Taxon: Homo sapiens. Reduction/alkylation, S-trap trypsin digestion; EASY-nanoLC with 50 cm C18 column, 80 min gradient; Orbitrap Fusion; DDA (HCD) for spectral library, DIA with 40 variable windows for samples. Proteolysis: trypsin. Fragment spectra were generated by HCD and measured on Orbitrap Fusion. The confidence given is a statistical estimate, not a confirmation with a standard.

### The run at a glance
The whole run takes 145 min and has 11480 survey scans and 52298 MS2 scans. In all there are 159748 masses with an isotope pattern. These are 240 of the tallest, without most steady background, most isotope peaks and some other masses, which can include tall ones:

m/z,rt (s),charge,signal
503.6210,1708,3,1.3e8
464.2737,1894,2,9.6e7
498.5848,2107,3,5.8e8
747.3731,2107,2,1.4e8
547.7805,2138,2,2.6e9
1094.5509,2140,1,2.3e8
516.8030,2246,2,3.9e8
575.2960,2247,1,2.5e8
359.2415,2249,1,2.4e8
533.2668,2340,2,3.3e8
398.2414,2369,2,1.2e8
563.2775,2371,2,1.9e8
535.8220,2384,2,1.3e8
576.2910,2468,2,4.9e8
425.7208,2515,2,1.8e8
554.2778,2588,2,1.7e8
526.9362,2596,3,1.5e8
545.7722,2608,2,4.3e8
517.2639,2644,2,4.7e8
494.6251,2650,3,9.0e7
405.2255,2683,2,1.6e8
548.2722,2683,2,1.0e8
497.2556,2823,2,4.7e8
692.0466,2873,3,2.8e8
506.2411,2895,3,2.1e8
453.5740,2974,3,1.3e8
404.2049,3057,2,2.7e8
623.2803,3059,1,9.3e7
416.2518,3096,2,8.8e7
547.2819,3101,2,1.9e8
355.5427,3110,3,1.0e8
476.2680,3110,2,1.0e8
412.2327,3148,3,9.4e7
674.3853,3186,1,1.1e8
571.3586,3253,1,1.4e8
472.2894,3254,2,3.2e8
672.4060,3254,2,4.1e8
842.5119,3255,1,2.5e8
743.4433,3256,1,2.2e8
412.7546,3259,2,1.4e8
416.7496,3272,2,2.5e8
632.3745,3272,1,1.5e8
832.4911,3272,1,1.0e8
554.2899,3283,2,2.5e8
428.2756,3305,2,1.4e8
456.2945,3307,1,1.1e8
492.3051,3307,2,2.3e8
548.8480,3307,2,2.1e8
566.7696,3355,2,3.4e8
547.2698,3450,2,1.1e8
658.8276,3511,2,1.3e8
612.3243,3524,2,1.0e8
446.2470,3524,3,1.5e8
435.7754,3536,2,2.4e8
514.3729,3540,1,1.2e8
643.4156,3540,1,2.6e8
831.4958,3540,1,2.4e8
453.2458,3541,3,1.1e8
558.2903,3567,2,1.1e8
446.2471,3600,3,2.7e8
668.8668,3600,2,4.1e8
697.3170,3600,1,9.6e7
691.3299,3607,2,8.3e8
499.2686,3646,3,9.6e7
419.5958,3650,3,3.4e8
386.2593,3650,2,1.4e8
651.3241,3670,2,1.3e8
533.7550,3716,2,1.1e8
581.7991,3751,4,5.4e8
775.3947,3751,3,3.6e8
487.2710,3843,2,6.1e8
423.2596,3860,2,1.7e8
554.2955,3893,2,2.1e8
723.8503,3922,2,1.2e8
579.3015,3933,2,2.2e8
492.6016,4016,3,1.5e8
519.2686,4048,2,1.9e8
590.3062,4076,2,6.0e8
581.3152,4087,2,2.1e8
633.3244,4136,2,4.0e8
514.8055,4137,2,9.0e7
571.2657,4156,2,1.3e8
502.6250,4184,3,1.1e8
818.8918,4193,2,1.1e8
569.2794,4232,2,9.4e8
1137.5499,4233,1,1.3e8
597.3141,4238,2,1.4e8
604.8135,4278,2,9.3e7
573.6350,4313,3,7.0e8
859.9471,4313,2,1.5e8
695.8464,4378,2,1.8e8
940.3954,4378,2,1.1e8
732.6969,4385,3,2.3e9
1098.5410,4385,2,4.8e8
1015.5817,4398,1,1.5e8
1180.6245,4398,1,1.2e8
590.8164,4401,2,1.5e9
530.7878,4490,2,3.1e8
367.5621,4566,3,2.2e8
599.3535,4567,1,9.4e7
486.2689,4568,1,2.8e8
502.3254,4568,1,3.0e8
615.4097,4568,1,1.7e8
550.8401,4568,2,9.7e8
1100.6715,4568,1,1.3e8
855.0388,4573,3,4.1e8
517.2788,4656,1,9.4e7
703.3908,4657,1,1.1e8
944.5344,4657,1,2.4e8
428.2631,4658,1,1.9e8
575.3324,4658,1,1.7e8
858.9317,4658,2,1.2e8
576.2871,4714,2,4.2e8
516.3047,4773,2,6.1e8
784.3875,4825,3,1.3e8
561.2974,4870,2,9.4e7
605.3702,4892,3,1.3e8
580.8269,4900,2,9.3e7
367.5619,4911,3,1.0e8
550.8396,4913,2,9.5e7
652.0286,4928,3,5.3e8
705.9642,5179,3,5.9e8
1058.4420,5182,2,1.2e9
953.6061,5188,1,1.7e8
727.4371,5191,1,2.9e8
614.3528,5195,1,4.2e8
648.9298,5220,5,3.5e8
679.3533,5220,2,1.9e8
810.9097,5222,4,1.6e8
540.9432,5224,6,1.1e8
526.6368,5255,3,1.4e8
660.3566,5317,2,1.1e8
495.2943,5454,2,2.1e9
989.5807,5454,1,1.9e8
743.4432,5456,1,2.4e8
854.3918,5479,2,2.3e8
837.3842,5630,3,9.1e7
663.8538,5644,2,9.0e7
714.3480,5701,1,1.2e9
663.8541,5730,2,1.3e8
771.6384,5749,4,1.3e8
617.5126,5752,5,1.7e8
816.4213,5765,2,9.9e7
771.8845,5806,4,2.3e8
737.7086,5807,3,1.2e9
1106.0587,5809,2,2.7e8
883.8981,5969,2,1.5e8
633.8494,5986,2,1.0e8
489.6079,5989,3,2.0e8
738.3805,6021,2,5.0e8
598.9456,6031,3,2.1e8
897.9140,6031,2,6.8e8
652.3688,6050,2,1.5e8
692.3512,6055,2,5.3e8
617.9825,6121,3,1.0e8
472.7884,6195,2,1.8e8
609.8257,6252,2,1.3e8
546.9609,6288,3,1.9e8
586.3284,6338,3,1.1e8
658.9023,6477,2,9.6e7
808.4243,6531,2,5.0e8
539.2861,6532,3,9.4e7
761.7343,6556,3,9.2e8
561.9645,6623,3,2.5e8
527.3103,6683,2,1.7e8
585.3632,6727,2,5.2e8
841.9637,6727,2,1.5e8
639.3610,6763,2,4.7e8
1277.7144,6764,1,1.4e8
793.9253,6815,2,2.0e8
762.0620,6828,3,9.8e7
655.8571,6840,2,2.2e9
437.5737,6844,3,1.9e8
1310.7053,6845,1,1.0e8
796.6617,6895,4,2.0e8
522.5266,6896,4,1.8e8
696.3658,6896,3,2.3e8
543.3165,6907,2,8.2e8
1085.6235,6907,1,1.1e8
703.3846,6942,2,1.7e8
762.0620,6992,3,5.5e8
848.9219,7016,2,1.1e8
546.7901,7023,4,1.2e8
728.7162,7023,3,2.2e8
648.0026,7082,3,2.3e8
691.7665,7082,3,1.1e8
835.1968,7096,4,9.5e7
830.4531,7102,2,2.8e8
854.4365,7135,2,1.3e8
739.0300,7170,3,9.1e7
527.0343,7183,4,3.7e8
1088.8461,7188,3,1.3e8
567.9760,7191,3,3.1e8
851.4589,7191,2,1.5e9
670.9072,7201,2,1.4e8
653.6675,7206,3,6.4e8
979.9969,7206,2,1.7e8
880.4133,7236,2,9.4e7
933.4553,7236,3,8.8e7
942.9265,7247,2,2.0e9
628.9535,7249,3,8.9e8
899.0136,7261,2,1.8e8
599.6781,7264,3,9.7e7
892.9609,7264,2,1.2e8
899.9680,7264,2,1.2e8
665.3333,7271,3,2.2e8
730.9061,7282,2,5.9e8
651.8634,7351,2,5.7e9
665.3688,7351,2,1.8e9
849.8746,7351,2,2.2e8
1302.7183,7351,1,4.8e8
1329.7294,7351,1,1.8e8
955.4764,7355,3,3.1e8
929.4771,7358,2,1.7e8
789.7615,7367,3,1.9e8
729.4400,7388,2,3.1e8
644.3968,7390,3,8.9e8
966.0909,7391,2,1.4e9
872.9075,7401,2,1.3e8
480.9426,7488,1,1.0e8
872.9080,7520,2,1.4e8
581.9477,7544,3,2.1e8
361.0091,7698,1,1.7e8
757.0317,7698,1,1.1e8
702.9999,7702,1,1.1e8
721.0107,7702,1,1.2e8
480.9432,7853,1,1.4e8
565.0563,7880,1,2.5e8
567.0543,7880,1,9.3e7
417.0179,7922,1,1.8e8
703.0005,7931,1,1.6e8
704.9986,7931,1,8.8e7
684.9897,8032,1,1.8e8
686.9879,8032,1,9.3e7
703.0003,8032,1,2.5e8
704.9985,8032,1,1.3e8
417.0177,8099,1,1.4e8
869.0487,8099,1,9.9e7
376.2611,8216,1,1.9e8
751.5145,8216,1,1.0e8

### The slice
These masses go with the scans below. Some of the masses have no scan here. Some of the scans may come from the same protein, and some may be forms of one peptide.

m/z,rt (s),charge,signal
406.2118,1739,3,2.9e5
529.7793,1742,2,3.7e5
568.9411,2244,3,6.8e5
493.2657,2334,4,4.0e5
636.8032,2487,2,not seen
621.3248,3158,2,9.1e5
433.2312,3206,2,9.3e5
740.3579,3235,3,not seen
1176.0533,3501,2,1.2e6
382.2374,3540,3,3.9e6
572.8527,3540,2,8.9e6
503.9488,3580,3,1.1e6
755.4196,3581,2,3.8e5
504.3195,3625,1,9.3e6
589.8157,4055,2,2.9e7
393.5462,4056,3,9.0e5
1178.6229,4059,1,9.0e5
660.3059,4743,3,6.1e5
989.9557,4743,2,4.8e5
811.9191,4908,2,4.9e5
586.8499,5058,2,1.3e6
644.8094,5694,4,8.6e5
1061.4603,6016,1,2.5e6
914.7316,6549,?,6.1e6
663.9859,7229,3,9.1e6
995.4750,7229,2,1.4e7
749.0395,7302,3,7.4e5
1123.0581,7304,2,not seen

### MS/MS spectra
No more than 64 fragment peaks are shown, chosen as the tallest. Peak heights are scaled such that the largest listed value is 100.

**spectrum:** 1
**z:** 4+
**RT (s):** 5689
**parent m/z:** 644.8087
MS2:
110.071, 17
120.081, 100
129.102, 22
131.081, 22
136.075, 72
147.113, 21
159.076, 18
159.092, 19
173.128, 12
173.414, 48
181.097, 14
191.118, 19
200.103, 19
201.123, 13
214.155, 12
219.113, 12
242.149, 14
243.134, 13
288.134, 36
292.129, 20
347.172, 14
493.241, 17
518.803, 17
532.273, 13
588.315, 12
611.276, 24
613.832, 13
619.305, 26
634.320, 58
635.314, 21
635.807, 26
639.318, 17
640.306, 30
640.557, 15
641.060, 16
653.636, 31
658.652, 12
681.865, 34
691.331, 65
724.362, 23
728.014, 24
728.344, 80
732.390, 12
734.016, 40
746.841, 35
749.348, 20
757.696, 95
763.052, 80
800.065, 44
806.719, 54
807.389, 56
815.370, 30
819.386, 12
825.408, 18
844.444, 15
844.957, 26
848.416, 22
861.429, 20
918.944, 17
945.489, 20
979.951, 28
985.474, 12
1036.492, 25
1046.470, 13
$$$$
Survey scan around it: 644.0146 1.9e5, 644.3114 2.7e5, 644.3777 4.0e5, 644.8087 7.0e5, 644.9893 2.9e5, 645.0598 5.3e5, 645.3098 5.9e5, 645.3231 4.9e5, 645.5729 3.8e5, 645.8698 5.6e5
What each peak is:
  147.113 y1 +K
  634.320 y5
  749.348 y6 +D
  848.416 y7 +V
  985.474 y8 +H
  493.241 y8^2+
  613.832 y10^2+ +KL
  746.841 y12^2+ +C(+47.98)D
  815.370 y13^2+ +H
  979.951 y16^2+ +SEL
  653.636 y16^3+
  1036.492 y17^2+ +L
  691.331 y17^3+
  734.016 y18^3+ +Q
  757.696 y19^3+ +A
  806.719 y20^3+ +F
  159.076 b2 +GT
  129.102 y1-H2O
  288.134 b3-H2O
  131.081 a2
  640.306 p-H2O^4+
  640.557 p-NH3^4+
  173.128 LS-CO internal
  191.118 FA-CO internal
  200.103 AQ internal
  201.123 LS internal
  214.155 QL-CO internal
  219.113 FA internal
  242.149 QL internal
  243.134 EL internal
  347.172 FAQ internal
  110.071 imm H
  120.081 imm F
Rank 1: GTFAQLSELHC(+47.98)DKLHVDPENFK (0.85)

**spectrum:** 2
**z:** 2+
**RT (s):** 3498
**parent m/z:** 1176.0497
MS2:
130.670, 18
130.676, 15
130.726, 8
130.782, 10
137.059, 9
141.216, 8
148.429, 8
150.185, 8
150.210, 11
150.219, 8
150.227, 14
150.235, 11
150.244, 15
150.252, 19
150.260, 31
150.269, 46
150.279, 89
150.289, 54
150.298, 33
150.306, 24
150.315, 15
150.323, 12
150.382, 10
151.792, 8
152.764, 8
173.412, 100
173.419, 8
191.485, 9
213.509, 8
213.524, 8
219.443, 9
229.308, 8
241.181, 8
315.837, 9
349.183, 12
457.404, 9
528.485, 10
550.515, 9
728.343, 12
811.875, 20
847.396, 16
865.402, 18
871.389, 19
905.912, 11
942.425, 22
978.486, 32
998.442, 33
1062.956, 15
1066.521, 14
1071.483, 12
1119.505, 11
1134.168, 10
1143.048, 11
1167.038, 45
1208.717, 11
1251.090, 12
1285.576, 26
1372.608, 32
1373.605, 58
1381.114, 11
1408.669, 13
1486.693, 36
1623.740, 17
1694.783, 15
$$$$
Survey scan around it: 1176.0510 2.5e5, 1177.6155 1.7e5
What each peak is:
  349.183 y3 +SSR
  871.389 y8
  942.425 y9 +A
  1071.483 y10 +Q(+0.98)
  1373.605 y13 +SSQ
  1486.693 y14 +L
  1623.740 y15 +H
  1694.783 y16 +A
  998.442 y19^2+ +GED
  1062.956 y20^2+ +E
  1119.505 y21^2+ +L
  728.343 b7
  865.402 b8 +H
  978.486 b9 +L
  847.396 b8-H2O
  1167.038 p-H2O^2+
Rank 1: LLEGEDAHLSSQQ(+0.98)ASGQSYSSR (0.80)

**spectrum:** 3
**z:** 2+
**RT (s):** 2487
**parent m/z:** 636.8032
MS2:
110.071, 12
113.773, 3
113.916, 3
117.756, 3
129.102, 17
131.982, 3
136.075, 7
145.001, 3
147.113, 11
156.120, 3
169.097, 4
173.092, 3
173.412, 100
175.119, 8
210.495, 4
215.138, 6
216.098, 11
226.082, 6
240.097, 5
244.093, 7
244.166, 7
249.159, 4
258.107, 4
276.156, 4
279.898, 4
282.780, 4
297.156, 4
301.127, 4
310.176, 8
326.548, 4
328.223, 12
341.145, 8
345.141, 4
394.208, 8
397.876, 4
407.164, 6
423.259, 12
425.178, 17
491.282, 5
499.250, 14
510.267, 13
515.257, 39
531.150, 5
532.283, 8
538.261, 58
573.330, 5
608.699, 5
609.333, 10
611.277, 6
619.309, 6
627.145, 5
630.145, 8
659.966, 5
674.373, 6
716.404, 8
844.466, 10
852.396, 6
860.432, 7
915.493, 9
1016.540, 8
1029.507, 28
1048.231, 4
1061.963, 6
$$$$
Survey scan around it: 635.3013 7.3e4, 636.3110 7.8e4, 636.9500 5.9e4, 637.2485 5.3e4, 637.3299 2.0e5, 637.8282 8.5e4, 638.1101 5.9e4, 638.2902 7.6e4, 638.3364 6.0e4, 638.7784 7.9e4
What each peak is:
  147.113 y1 +K
  276.156 y2 +E
  573.330 y5 +PSI
  674.373 y6 +T
  1029.507 y9 +PEE
  515.257 y9^2+
  244.093 b2 +NE
  341.145 b3 +P
  129.102 y1-H2O
  226.082 b2-H2O
  216.098 a2
Rank 1: NEPEETPSIEK (0.99)

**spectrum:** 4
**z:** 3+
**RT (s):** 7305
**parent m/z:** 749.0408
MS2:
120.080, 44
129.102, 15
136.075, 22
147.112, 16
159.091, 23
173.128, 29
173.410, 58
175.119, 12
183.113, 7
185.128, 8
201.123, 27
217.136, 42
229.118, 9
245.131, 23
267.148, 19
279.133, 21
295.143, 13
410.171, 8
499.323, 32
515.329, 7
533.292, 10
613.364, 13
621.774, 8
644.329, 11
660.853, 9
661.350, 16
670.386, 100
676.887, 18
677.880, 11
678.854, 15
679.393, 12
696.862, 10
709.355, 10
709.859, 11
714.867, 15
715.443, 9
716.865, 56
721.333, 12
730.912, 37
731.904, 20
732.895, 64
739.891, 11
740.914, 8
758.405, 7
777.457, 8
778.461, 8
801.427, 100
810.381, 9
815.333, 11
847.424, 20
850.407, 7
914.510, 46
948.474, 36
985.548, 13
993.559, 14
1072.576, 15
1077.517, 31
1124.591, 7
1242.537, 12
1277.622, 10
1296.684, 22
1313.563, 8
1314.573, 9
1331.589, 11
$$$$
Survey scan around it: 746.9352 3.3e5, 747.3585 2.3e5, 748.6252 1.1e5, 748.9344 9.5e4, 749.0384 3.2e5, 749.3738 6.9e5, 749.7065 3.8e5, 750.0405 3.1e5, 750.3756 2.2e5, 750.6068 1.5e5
What each peak is:
  147.112 y1 +K
  499.323 y4 +PK(+27.99)V
  613.364 y5 +N
  670.386 y6 +G
  801.427 y7 +M
  914.510 y8 +I
  985.548 y9 +A
  1072.576 y10 +S
  295.143 b2 +FF
  410.171 b3 +D
  815.333 b7
  1331.589 b13
  129.102 y1-H2O
  1242.537 b12-H2O
  267.148 a2
  120.080 imm F
Rank 1: FFDSFGNLSSASAIMGNPK(+27.99)VK (0.90)

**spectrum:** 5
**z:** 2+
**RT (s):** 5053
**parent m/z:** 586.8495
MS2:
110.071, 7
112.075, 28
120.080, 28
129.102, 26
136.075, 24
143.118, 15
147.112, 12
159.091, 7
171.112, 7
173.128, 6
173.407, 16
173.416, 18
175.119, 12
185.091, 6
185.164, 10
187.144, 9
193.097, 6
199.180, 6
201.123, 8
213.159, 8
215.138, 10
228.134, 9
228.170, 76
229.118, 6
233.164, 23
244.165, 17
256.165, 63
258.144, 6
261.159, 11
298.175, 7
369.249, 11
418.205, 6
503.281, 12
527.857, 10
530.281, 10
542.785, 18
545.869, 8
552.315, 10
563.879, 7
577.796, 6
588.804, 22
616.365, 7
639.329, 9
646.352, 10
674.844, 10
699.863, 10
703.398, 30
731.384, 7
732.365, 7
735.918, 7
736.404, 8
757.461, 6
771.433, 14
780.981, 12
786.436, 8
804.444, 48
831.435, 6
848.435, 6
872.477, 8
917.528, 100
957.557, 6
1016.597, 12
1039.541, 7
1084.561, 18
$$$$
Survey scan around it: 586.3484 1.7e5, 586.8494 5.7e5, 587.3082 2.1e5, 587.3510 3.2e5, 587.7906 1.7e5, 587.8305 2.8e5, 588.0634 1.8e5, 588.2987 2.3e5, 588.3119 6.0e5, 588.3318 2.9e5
What each peak is:
  147.112 y1 +K
  503.281 y5
  616.365 y6 +L
  703.398 y7 +S
  804.444 y8 +T
  917.528 y9 +L
  1016.597 y10 +V
  256.165 b2 +K(+27.99)V
  369.249 b3 +L
  786.436 y8-H2O
  129.102 a1
  228.170 a2
  143.118 LG-CO internal
  171.112 LG internal
  173.128 SL-CO internal
  185.164 VL-CO internal
  187.144 LT-CO internal
  201.123 SL internal
  213.159 VL internal
  215.138 LT internal
  258.144 SLG internal
Rank 1: K(+27.99)VLTSLGDAIK (0.90)

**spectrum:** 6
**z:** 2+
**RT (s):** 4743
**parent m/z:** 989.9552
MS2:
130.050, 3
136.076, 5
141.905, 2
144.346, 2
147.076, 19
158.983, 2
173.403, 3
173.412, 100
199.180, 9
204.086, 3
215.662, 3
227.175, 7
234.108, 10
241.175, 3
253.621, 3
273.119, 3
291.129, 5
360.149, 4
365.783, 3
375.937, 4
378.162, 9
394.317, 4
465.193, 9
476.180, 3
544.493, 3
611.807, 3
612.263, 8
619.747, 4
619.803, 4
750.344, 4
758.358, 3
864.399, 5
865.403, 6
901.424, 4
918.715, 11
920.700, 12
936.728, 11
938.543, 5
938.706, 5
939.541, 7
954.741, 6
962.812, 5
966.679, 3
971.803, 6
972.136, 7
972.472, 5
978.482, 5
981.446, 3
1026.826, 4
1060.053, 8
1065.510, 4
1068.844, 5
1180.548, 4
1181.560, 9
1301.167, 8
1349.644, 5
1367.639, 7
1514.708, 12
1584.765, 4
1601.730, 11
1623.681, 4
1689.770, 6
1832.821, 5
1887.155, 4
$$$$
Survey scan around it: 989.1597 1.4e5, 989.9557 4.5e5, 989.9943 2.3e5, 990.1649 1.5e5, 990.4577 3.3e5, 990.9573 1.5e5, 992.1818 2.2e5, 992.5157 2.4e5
What each peak is:
  147.076 y1 +Q
  234.108 y2 +S
  291.129 y3 +G
  378.162 y4 +S
  465.193 y5 +S
  612.263 y6 +F
  1623.681 y16
  227.175 b2 +LL
  865.403 b8
  978.482 b9 +L
  1065.510 b10 +S
  1367.639 b13 +SSQ
  1514.708 b14 +F
  1601.730 b15 +S
  1832.821 b18 +SGS
  130.050 y1-NH3
  273.119 y3-H2O
  360.149 y4-H2O
  864.399 b17-H2O^2+
  199.180 a2
  981.446 p-NH3^2+
Rank 1: LLEGEDAHLSSSQFSSGSQ (0.99)

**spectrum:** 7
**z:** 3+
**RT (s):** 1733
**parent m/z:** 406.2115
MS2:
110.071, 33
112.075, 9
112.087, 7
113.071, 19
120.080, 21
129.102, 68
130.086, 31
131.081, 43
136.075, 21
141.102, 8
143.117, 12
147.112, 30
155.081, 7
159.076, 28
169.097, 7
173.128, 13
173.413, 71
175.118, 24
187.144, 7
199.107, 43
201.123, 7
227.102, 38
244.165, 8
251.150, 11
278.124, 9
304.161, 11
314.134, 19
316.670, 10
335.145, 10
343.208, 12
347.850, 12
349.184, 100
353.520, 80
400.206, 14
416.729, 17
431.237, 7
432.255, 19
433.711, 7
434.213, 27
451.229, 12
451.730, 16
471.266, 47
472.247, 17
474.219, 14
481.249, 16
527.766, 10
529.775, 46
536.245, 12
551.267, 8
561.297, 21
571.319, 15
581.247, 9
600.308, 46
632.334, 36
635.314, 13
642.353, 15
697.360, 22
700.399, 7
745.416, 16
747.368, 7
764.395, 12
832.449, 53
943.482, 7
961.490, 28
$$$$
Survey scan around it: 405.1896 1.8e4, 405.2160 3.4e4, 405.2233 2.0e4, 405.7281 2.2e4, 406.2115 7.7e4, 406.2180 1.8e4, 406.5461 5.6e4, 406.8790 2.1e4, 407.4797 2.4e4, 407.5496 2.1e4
What each peak is:
  175.118 y1 +R
  304.161 y2 +E
  432.255 y3 +K
  561.297 y4 +E
  632.334 y5 +A
  316.670 y5^2+
  745.416 y6 +L
  832.449 y7 +S
  416.729 y7^2+
  961.490 y8 +E
  481.249 y8^2+
  529.775 y9^2+ +P
  353.520 y9^3+
  159.076 b2 +GT
  943.482 y8-H2O
  472.247 y8-H2O^2+
  131.081 a2
  400.206 p-H2O^3+
  314.134 PES internal
  112.087 imm R-NH3
Rank 1: GTPESLAEKER (0.99)

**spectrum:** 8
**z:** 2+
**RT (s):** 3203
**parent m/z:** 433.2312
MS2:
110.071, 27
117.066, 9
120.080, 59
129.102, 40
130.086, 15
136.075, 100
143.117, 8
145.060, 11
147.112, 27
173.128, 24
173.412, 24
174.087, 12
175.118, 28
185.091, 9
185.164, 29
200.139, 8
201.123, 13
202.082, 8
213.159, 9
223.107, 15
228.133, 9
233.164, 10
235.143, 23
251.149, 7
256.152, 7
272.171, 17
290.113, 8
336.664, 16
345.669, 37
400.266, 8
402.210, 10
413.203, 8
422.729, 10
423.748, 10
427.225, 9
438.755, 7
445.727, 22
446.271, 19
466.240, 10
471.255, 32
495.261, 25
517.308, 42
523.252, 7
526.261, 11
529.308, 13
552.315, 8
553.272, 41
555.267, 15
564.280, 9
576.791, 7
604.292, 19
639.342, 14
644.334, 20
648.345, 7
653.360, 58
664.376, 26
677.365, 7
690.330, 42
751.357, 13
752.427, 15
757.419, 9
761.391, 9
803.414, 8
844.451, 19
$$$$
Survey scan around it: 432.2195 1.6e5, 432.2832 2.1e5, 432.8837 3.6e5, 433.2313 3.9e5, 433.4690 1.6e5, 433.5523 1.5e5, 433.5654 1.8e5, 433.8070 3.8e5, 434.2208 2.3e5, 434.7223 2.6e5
What each peak is:
  175.118 y1 +R
  446.271 y4 +SAL
  517.308 y5 +A
  664.376 y6 +F
  202.082 b2 +NS
  174.087 a2
  120.080 imm F
Rank 1: NSFASALR (0.98)
Probable co-eluting peptide: GSYVSIHSSGFR/3 at m/z 432.88, with b2 145.060, y4 466.240, y5 553.272, y6 690.330, y7 803.414

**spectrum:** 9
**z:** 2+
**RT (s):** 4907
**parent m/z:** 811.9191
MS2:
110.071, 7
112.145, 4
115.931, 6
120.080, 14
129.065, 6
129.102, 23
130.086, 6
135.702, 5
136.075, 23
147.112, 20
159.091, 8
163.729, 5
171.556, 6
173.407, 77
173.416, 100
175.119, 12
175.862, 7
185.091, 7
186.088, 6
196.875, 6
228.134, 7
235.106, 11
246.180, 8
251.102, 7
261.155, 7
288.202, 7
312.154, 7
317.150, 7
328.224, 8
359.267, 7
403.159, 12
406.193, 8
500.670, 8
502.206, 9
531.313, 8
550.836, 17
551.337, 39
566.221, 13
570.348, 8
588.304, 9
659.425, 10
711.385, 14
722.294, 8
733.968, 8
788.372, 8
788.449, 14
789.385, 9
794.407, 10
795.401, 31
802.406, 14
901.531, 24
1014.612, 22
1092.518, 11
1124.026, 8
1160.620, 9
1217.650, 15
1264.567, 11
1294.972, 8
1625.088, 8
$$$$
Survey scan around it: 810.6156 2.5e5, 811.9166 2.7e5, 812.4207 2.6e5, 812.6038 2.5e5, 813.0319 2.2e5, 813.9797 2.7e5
What each peak is:
  147.112 y1 +K
  246.180 y2 +V
  359.267 y3 +L
  531.313 y5 +GD
  788.449 y7 +KE
  901.531 y8 +L
  1014.612 y9 +I
  722.294 b6
  1092.518 b9 +LKE
  1264.567 b11 +GD
  129.102 y1-H2O
  130.086 y1-NH3
  136.075 imm Y
Rank 1: SDQDYILKEGDLVK (0.99)

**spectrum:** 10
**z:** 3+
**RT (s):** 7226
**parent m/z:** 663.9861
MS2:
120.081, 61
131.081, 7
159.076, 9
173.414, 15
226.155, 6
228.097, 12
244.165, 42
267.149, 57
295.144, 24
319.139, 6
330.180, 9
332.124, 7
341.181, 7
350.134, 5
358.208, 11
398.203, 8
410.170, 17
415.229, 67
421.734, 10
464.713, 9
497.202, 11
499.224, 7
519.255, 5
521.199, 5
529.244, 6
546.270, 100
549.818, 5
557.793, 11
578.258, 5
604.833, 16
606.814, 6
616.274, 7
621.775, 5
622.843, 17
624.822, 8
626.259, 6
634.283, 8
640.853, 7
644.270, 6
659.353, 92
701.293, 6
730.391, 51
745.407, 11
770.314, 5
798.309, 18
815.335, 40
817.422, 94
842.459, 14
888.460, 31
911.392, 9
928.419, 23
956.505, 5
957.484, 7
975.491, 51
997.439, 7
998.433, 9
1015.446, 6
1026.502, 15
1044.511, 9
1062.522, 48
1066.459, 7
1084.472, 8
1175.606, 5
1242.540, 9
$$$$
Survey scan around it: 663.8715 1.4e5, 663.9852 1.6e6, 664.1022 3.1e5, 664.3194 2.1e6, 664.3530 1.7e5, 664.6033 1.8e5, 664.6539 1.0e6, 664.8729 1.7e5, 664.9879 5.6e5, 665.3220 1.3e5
Relative to scan 4, this peptide measures about 255.16 Da lighter. Recurring here: that scan's b2, b3 and b7. Moved by the same mass: scan 4's y4 to 244.165 (y2 here), y5 to 358.208 (y3 here), y6 to 415.229 (y4 here), y7 to 546.270 (y5 here), y8 to 659.353 (y6 here).
What each peak is:
  244.165 y2 +PK
  358.208 y3 +N
  415.229 y4 +G
  546.270 y5 +M
  659.353 y6 +I
  330.180 y6^2+
  730.391 y7 +A
  817.422 y8 +S
  888.460 y9 +A
  975.491 y10 +S
  1062.522 y11 +S
  1175.606 y12 +L
  295.144 b2 +FF
  410.170 b3 +D
  497.202 b4 +S
  644.270 b5 +F
  701.293 b6 +G
  815.335 b7 +N
  928.419 b8 +L
  1015.446 b9 +S
  226.155 y2-H2O
  341.181 y3-NH3
  398.203 y4-NH3
  529.244 y5-NH3
  957.484 y10-H2O
  1044.511 y11-H2O
  626.259 b5-H2O
  798.309 b7-NH3
  911.392 b8-NH3
  997.439 b9-H2O
  998.433 b9-NH3
  1084.472 b10-H2O
  1242.540 b12-H2O
  267.149 a2
  616.274 a5
  131.081 SA-CO internal
  159.076 SA internal
  319.139 FGN internal
  332.124 FDS-H2O internal
  350.134 FDS internal
  120.081 imm F
Rank 1: FFDSFGNLSSASAIMGNPK (0.99)

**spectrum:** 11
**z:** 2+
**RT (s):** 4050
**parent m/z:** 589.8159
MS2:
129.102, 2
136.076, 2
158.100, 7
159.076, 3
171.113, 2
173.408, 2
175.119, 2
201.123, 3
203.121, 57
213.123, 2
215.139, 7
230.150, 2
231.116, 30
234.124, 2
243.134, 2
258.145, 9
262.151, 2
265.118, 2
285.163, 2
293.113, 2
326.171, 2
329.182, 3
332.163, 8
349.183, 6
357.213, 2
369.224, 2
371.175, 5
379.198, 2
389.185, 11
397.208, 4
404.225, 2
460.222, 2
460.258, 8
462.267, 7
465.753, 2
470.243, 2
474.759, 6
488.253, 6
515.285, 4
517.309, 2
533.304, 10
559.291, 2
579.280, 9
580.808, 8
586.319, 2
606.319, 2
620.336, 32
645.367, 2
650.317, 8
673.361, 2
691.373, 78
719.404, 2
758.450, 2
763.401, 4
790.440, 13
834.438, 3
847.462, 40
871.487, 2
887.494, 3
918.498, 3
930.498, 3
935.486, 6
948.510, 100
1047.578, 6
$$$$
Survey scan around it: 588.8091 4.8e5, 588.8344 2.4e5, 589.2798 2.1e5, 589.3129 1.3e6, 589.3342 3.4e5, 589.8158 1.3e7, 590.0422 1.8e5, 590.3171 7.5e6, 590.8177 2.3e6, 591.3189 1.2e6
What each peak is:
  175.119 y1 +R
  262.151 y2 +S
  349.183 y3 +S
  462.267 y4 +L
  533.304 y5 +A
  620.336 y6 +S
  691.373 y7 +A
  790.440 y8 +V
  847.462 y9 +G
  948.510 y10 +T
  474.759 y10^2+
  1047.578 y11 +V
  231.116 b2 +MV
  332.163 b3 +T
  389.185 b4 +G
  488.253 b5 +V
  559.291 b6 +A
  673.361 y7-H2O
  930.498 y10-H2O
  465.753 y10-H2O^2+
  371.175 b4-H2O
  470.243 b5-H2O
  203.121 a2
  460.258 a5
  580.808 p-H2O^2+
  159.076 TG internal
  171.113 VA internal
  201.123 VT internal
  258.145 VTG internal
  329.182 TGVA internal
  357.213 VTGV internal
Rank 1: MVTGVASALSSR (0.99)
Probable co-eluting peptide: YEELQITAGR/2 at m/z 590.31, with b2 293.113, y4 404.225, y5 517.309, y6 645.367, y7 758.450, y8 887.494

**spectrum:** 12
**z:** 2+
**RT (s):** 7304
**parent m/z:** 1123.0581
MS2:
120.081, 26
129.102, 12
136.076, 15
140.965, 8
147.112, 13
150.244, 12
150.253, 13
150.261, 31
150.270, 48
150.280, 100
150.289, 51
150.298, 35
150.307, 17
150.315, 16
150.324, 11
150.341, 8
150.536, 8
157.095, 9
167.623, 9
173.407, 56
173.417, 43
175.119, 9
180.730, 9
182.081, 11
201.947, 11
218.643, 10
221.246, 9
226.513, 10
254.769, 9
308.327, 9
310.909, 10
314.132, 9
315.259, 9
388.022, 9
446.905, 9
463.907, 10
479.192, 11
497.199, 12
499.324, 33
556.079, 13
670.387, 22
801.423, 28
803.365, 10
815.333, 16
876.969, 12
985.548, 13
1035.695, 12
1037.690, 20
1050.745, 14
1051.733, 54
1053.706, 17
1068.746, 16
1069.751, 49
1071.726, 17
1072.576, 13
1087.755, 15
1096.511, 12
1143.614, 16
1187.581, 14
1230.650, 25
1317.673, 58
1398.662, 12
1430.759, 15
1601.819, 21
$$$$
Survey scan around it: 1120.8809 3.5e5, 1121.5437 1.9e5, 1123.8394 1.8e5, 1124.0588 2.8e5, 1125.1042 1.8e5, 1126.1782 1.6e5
Same neutral mass as scan 4, in a different charge state and at about the same time. Recurring here: scan 4's b7, y1, y4, y6, y7, y9 and y10.
What each peak is:
  147.112 y1 +K
  499.324 y4 +PK(+27.99)V
  670.387 y6 +GN
  801.423 y7 +M
  985.548 y9 +AI
  1072.576 y10 +S
  1143.614 y11 +A
  1230.650 y12 +S
  1317.673 y13 +S
  1430.759 y14 +L
  1601.819 y16 +GN
  497.199 b4
  815.333 b7 +FGN
  129.102 y1-H2O
  479.192 b4-H2O
  120.081 imm F
Rank 1: FFDSFGNLSSASAIMGNPK(+27.99)VK (0.85)

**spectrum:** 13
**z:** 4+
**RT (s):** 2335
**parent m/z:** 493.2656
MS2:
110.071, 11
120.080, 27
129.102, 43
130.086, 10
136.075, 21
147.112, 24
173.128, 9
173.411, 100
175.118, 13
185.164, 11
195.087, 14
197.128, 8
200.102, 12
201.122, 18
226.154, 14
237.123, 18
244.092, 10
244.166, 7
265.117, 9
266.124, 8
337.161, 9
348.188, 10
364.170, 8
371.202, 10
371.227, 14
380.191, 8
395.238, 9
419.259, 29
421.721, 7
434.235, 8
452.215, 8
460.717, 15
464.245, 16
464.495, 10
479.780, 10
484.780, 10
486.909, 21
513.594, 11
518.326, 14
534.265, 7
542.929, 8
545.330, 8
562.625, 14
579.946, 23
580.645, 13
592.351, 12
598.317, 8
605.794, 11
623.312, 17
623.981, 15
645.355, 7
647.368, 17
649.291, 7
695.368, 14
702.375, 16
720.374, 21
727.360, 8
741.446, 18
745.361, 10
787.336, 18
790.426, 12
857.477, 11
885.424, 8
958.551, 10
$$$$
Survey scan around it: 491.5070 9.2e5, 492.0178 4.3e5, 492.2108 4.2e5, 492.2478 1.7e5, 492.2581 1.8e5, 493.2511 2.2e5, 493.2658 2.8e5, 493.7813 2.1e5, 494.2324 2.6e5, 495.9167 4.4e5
What each peak is:
  147.112 y1 +K
  419.259 y4 +SGK
  518.326 y5 +V
  647.368 y6 +E
  958.551 y9 +PTI
  479.780 y9^2+
  592.351 y11^2+ +PK
  395.238 y11^3+
  195.087 b2 +GH
  266.124 b3 +A
  337.161 b4 +A
  787.336 b8
  605.794 b12^2+
  129.102 y1-H2O
  130.086 y1-NH3
  110.071 imm H
  120.080 imm F
Rank 1: GHAAFTSDPKPTIEVSGKK (0.99)

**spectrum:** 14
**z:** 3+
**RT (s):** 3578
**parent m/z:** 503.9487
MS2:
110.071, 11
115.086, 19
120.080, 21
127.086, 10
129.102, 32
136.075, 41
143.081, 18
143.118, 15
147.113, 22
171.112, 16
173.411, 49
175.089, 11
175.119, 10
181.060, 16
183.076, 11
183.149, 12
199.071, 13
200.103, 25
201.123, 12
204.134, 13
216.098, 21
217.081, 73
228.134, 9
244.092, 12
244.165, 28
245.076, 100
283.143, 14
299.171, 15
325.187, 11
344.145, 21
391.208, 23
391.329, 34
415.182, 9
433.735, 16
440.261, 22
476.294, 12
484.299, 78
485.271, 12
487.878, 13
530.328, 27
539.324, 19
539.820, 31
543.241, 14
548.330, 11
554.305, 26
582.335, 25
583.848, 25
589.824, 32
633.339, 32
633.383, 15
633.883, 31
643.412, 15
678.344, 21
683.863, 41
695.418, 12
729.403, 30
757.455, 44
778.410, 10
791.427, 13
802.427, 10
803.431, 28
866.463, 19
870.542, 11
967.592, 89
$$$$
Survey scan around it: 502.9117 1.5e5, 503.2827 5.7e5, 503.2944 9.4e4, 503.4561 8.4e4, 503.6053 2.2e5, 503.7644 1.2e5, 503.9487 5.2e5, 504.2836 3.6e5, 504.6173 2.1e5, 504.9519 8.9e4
What each peak is:
  147.113 y1 +K
  244.165 y2 +P
  530.328 y5 +SAK
  643.412 y6 +L
  757.455 y7 +N
  870.542 y8 +L
  967.592 y9 +P
  484.299 y9^2+
  548.330 y10^2+ +Q
  583.848 y11^2+ +A
  633.383 y12^2+ +V
  245.076 b2 +DE
  344.145 b3 +V
  415.182 b4 +A
  543.241 b5 +Q
  129.102 y1-H2O
  539.324 y10-H2O^2+
  539.820 y10-NH3^2+
  217.081 a2
  143.118 VA-CO internal
  171.112 VA internal
  200.103 AQ internal
  201.123 LS internal
  228.134 LN internal
  299.171 VAQ internal
  325.187 PLN internal
Rank 1: DEVAQPLNLSAKPK (0.99)

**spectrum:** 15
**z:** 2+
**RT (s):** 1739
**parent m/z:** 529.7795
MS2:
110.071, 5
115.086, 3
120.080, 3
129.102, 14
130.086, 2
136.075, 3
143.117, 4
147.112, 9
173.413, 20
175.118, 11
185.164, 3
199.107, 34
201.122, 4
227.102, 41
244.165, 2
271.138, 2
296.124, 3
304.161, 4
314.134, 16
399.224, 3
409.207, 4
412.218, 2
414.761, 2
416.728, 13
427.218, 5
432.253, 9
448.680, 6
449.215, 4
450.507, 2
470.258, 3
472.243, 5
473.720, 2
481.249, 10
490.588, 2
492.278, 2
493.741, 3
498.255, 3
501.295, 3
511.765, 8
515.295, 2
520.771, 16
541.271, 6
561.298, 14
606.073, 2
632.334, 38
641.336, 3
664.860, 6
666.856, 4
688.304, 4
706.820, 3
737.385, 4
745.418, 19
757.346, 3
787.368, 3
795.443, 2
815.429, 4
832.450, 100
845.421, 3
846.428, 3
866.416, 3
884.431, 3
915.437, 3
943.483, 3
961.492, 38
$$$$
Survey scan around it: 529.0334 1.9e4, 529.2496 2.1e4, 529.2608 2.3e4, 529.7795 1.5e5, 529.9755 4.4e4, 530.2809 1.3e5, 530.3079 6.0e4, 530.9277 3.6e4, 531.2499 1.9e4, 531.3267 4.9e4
Relative to scan 7, the neutral mass is about 158.07 Da lighter. Recurring here: that scan's y3, y4, y5, y6, y7, y7^2+, y8 and y8^2+.
What each peak is:
  175.118 y1 +R
  304.161 y2 +E
  432.253 y3 +K
  561.298 y4 +E
  632.334 y5 +A
  745.418 y6 +L
  832.450 y7 +S
  416.728 y7^2+
  961.492 y8 +E
  481.249 y8^2+
  227.102 b2 +PE
  314.134 b3 +S
  427.218 b4 +L
  498.255 b5 +A
  884.431 b8 +EKE
  815.429 y7-NH3
  943.483 y8-H2O
  472.243 y8-H2O^2+
  296.124 b3-H2O
  409.207 b4-H2O
  737.385 b7-H2O
  866.416 b8-H2O
  199.107 a2
  399.224 a4
  470.258 a5
  520.771 p-H2O^2+
  201.122 SL internal
Rank 1: PESLAEKER (0.99)

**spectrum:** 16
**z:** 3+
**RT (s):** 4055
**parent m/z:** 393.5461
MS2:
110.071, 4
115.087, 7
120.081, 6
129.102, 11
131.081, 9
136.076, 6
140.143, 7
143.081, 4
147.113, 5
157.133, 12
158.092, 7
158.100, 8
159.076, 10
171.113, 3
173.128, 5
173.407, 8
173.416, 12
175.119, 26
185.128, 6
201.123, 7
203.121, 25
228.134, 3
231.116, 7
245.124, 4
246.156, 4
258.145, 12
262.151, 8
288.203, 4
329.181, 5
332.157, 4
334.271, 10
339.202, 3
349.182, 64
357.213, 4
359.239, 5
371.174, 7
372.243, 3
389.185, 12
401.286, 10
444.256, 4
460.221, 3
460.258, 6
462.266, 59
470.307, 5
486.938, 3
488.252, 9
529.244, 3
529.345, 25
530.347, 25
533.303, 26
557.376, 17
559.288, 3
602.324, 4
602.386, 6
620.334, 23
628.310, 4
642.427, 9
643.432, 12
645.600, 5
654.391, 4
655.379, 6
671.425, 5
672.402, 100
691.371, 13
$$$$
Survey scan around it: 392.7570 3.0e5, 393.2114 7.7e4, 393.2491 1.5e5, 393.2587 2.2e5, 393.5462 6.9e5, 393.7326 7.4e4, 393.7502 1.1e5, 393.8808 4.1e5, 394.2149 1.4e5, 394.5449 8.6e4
The same neutral mass as scan 11, in a different charge state and at about the same time. Shared peaks include scan 11's b6, y1, y2, y3, y4, y5, y6 and y7.
What each peak is:
  175.119 y1 +R
  262.151 y2 +S
  349.182 y3 +S
  462.266 y4 +L
  533.303 y5 +A
  620.334 y6 +S
  691.371 y7 +A
  231.116 b2 +MV
  389.185 b4 +TG
  488.252 b5 +V
  559.288 b6 +A
  158.092 y1-NH3
  245.124 y2-NH3
  332.157 y3-NH3
  444.256 y4-H2O
  602.324 y6-H2O
  371.174 b4-H2O
  628.310 b7-H2O
  203.121 a2
  460.258 a5
  131.081 TG-CO internal
  157.133 AL-CO internal
  159.076 TG internal
  171.113 VA internal
  173.128 VT-CO internal
  185.128 AL internal
  201.123 VT internal
  228.134 GVA internal
  258.145 VTG internal
  329.181 TGVA internal
  357.213 VTGV internal
Rank 1: MVTGVASALSSR (0.99)

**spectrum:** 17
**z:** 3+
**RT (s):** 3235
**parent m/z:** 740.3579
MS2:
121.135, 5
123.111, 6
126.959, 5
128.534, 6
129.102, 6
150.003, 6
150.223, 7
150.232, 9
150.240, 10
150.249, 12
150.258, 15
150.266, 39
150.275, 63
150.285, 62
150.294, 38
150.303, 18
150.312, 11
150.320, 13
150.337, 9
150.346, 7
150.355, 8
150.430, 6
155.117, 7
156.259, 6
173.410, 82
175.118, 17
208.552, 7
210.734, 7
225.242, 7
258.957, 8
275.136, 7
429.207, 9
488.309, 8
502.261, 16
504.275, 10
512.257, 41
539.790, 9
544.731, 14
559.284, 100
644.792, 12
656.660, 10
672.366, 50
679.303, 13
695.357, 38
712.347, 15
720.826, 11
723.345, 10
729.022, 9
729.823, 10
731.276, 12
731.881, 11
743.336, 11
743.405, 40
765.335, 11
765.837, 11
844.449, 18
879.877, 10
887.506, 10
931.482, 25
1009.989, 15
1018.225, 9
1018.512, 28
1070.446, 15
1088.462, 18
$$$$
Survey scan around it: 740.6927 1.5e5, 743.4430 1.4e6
What each peak is:
  175.118 y1 +R
  502.261 y4 +TPE
  559.284 y5 +G
  672.366 y6 +L
  743.405 y7 +A
  844.449 y8 +T
  931.482 y9 +S
  1018.512 y10 +S
  1009.989 y20^2+
  1088.462 b11
  544.731 b11^2+
  644.792 b13^2+ +LS
  1070.446 b11-H2O
  679.303 b14-H2O^2+
  729.823 b15-H2O^2+
  765.335 b16-H2O^2+
  765.837 b16-NH3^2+
Rank 1: AEEGGRQSGESLSSTALGTPER (0.90)

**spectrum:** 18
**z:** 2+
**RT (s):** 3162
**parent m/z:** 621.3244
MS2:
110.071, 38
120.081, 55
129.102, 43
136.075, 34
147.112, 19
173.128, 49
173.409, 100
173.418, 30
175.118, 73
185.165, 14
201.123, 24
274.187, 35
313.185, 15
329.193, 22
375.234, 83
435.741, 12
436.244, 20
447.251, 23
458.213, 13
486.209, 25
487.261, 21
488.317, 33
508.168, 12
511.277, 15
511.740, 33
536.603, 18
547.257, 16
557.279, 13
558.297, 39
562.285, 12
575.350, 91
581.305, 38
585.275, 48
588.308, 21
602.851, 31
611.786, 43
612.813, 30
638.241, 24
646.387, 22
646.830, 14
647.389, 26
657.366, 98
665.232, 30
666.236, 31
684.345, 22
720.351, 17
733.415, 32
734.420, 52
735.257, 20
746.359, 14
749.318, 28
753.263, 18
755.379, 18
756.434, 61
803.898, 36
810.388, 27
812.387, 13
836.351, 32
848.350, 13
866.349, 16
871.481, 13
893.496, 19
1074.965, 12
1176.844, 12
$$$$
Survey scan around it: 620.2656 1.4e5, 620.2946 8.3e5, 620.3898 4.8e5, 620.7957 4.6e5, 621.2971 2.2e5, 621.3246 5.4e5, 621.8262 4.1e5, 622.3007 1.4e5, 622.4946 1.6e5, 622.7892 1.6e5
What each peak is:
  175.118 y1 +R
  329.193 y3 +PG
  487.261 y5 +GT
  558.297 y6 +A
  657.366 y7 +V
  756.434 y8 +V
  893.496 y9 +H
  447.251 y9^2+
  511.277 y10^2+ +Q
  486.209 b4
  585.275 b5 +V
  684.345 b6 +V
  755.379 b7 +A
  458.213 a4
  557.279 a5
  612.813 p-NH3^2+
  110.071 imm H
  136.075 imm Y
Rank 1: YGQHVVAGTPGR (0.99)

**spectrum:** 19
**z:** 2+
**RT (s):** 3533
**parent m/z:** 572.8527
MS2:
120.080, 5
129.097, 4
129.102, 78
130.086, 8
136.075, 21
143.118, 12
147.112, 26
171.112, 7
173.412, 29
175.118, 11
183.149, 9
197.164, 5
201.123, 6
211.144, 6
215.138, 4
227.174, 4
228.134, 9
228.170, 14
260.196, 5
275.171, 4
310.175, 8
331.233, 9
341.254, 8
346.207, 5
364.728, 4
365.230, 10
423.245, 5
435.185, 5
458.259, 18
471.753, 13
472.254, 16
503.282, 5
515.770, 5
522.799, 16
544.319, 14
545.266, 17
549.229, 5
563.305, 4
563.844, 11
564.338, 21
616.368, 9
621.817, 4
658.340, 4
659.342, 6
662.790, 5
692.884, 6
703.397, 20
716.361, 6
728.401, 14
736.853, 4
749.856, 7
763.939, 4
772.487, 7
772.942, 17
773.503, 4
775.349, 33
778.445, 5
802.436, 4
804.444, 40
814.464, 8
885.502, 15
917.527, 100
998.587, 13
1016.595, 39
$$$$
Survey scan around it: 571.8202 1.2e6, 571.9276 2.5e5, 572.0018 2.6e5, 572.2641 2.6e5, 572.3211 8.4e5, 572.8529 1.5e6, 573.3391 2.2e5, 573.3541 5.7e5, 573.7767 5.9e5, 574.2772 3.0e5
Compared with scan 5, the neutral mass is about 27.99 Da lighter. Recurring here: scan 5's y1, y5, y6, y7, y8, y9 and y10. Moved by the same mass: that scan's b2 to 228.170, b3 to 341.254.
What each peak is:
  147.112 y1 +K
  260.196 y2 +I
  331.233 y3 +A
  503.282 y5 +GD
  616.368 y6 +L
  703.397 y7 +S
  804.444 y8 +T
  917.527 y9 +L
  1016.595 y10 +V
  228.170 b2 +KV
  341.254 b3 +L
  814.464 b8
  885.502 b9 +A
  998.587 b10 +I
  129.102 y1-H2O
  130.086 y1-NH3
  211.144 b2-NH3
  563.844 p-H2O^2+
  564.338 p-NH3^2+
  143.118 LG-CO internal
  171.112 LG internal
  201.123 SL internal
  215.138 LT internal
Rank 1: KVLTSLGDAIK (0.99)

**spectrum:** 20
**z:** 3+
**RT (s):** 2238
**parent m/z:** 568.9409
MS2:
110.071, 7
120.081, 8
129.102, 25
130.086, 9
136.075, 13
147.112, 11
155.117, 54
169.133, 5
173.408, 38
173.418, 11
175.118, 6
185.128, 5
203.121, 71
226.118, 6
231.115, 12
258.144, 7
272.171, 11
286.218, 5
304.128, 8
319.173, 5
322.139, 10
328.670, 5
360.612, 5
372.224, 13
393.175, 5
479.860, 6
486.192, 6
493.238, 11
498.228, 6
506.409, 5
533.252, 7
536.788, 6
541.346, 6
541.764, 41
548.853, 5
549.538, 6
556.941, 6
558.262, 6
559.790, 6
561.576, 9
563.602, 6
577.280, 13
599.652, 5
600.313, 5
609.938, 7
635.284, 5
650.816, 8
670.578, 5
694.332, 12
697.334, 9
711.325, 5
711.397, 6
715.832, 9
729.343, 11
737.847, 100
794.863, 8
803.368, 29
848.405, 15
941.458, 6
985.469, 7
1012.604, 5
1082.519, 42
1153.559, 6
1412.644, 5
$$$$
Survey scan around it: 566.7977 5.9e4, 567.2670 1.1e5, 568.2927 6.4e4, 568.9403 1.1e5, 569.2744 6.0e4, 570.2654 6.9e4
What each peak is:
  147.112 y1 +K
  372.224 y3 +PQ
  848.405 y8
  985.469 y9 +H
  493.238 y9^2+
  1082.519 y10 +P
  541.764 y10^2+
  1153.559 y11 +A
  577.280 y11^2+
  650.816 y12^2+ +F
  694.332 y13^2+ +S
  737.847 y14^2+ +S
  803.368 y15^2+ +M
  231.115 b2 +VM
  129.102 y1-H2O
  130.086 y1-NH3
  258.144 y2-NH3
  533.252 y10-NH3^2+
  794.863 y15-NH3^2+
  203.121 a2
  226.118 PQ internal
  304.128 SSF-H2O internal
  322.139 SSF internal
  393.175 SSFA internal
  110.071 imm H
  120.081 imm F
Rank 1: VMSSFAPHNSSTSPQK (0.99)

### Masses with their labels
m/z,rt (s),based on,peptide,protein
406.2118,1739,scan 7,GTPESLAEKER,SOX5 (or a close relative)
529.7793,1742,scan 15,PESLAEKER,SOX5 (or a close relative)
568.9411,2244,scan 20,VMSSFAPHNSSTSPQK,SOX5
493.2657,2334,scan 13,GHAAFTSDPKPTIEVSGKK,GSR
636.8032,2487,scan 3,NEPEETPSIEK,SOX5
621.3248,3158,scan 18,YGQHVVAGTPGR,EIF4A3
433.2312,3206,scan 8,NSFASALR,CNOT1
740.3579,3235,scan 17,AEEGGRQSGESLSSTALGTPER,SOX5
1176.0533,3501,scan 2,LLEGEDAHLSSQQ(+0.98)ASGQSYSSR (uncertain),"KRT16 (or a close relative), a contaminant, if the peptide is right"
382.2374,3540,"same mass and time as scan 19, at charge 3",KVLTSLGDAIK,HBG2 (or a close relative)
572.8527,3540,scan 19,KVLTSLGDAIK,HBG2 (or a close relative)
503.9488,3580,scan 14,DEVAQPLNLSAKPK,SOX5
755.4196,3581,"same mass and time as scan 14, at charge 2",DEVAQPLNLSAKPK,SOX5
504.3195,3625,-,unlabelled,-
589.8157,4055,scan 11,MVTGVASALSSR,HBG2 (or a close relative)
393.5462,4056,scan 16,MVTGVASALSSR,HBG2 (or a close relative)
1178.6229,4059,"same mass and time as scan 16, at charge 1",MVTGVASALSSR,HBG2 (or a close relative)
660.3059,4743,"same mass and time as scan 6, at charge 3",LLEGEDAHLSSSQFSSGSQ,"KRT14 (or a close relative), a contaminant"
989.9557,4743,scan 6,LLEGEDAHLSSSQFSSGSQ,"KRT14 (or a close relative), a contaminant"
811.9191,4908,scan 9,SDQDYILKEGDLVK,PA2G4
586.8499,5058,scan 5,K(+27.99)VLTSLGDAIK,HBG2 (or a close relative)
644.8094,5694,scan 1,GTFAQLSELHC(+47.98)DKLHVDPENFK,HBG2 (or a close relative)
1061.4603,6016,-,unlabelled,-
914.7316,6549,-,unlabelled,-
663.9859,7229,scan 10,FFDSFGNLSSASAIMGNPK,HBG2 (or a close relative)
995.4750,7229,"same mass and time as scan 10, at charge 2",FFDSFGNLSSASAIMGNPK,HBG2 (or a close relative)
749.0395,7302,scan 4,FFDSFGNLSSASAIMGNPK(+27.99)VK,HBG2 (or a close relative)
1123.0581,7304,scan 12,FFDSFGNLSSASAIMGNPK(+27.99)VK,HBG2 (or a close relative)

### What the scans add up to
- Scans 1, 4, 5, 10, 11, 12, 16 and 19: 5 peptides of Hemoglobin subunit gamma-2 (HBG2, P69892). These scans cover residues 42-62, 67-77, 84-105 and 134-145 of its 147 residues. 3 of the peptides could also come from a close relative.
- Scans 3, 7, 14, 15, 17 and 20: 6 peptides of Transcription factor SOX-5 (SOX5, P35711). These scans cover residues 97-134, 157-167, 190-200 and 389-402 of its 763 residues. 2 of the peptides could also come from a close relative.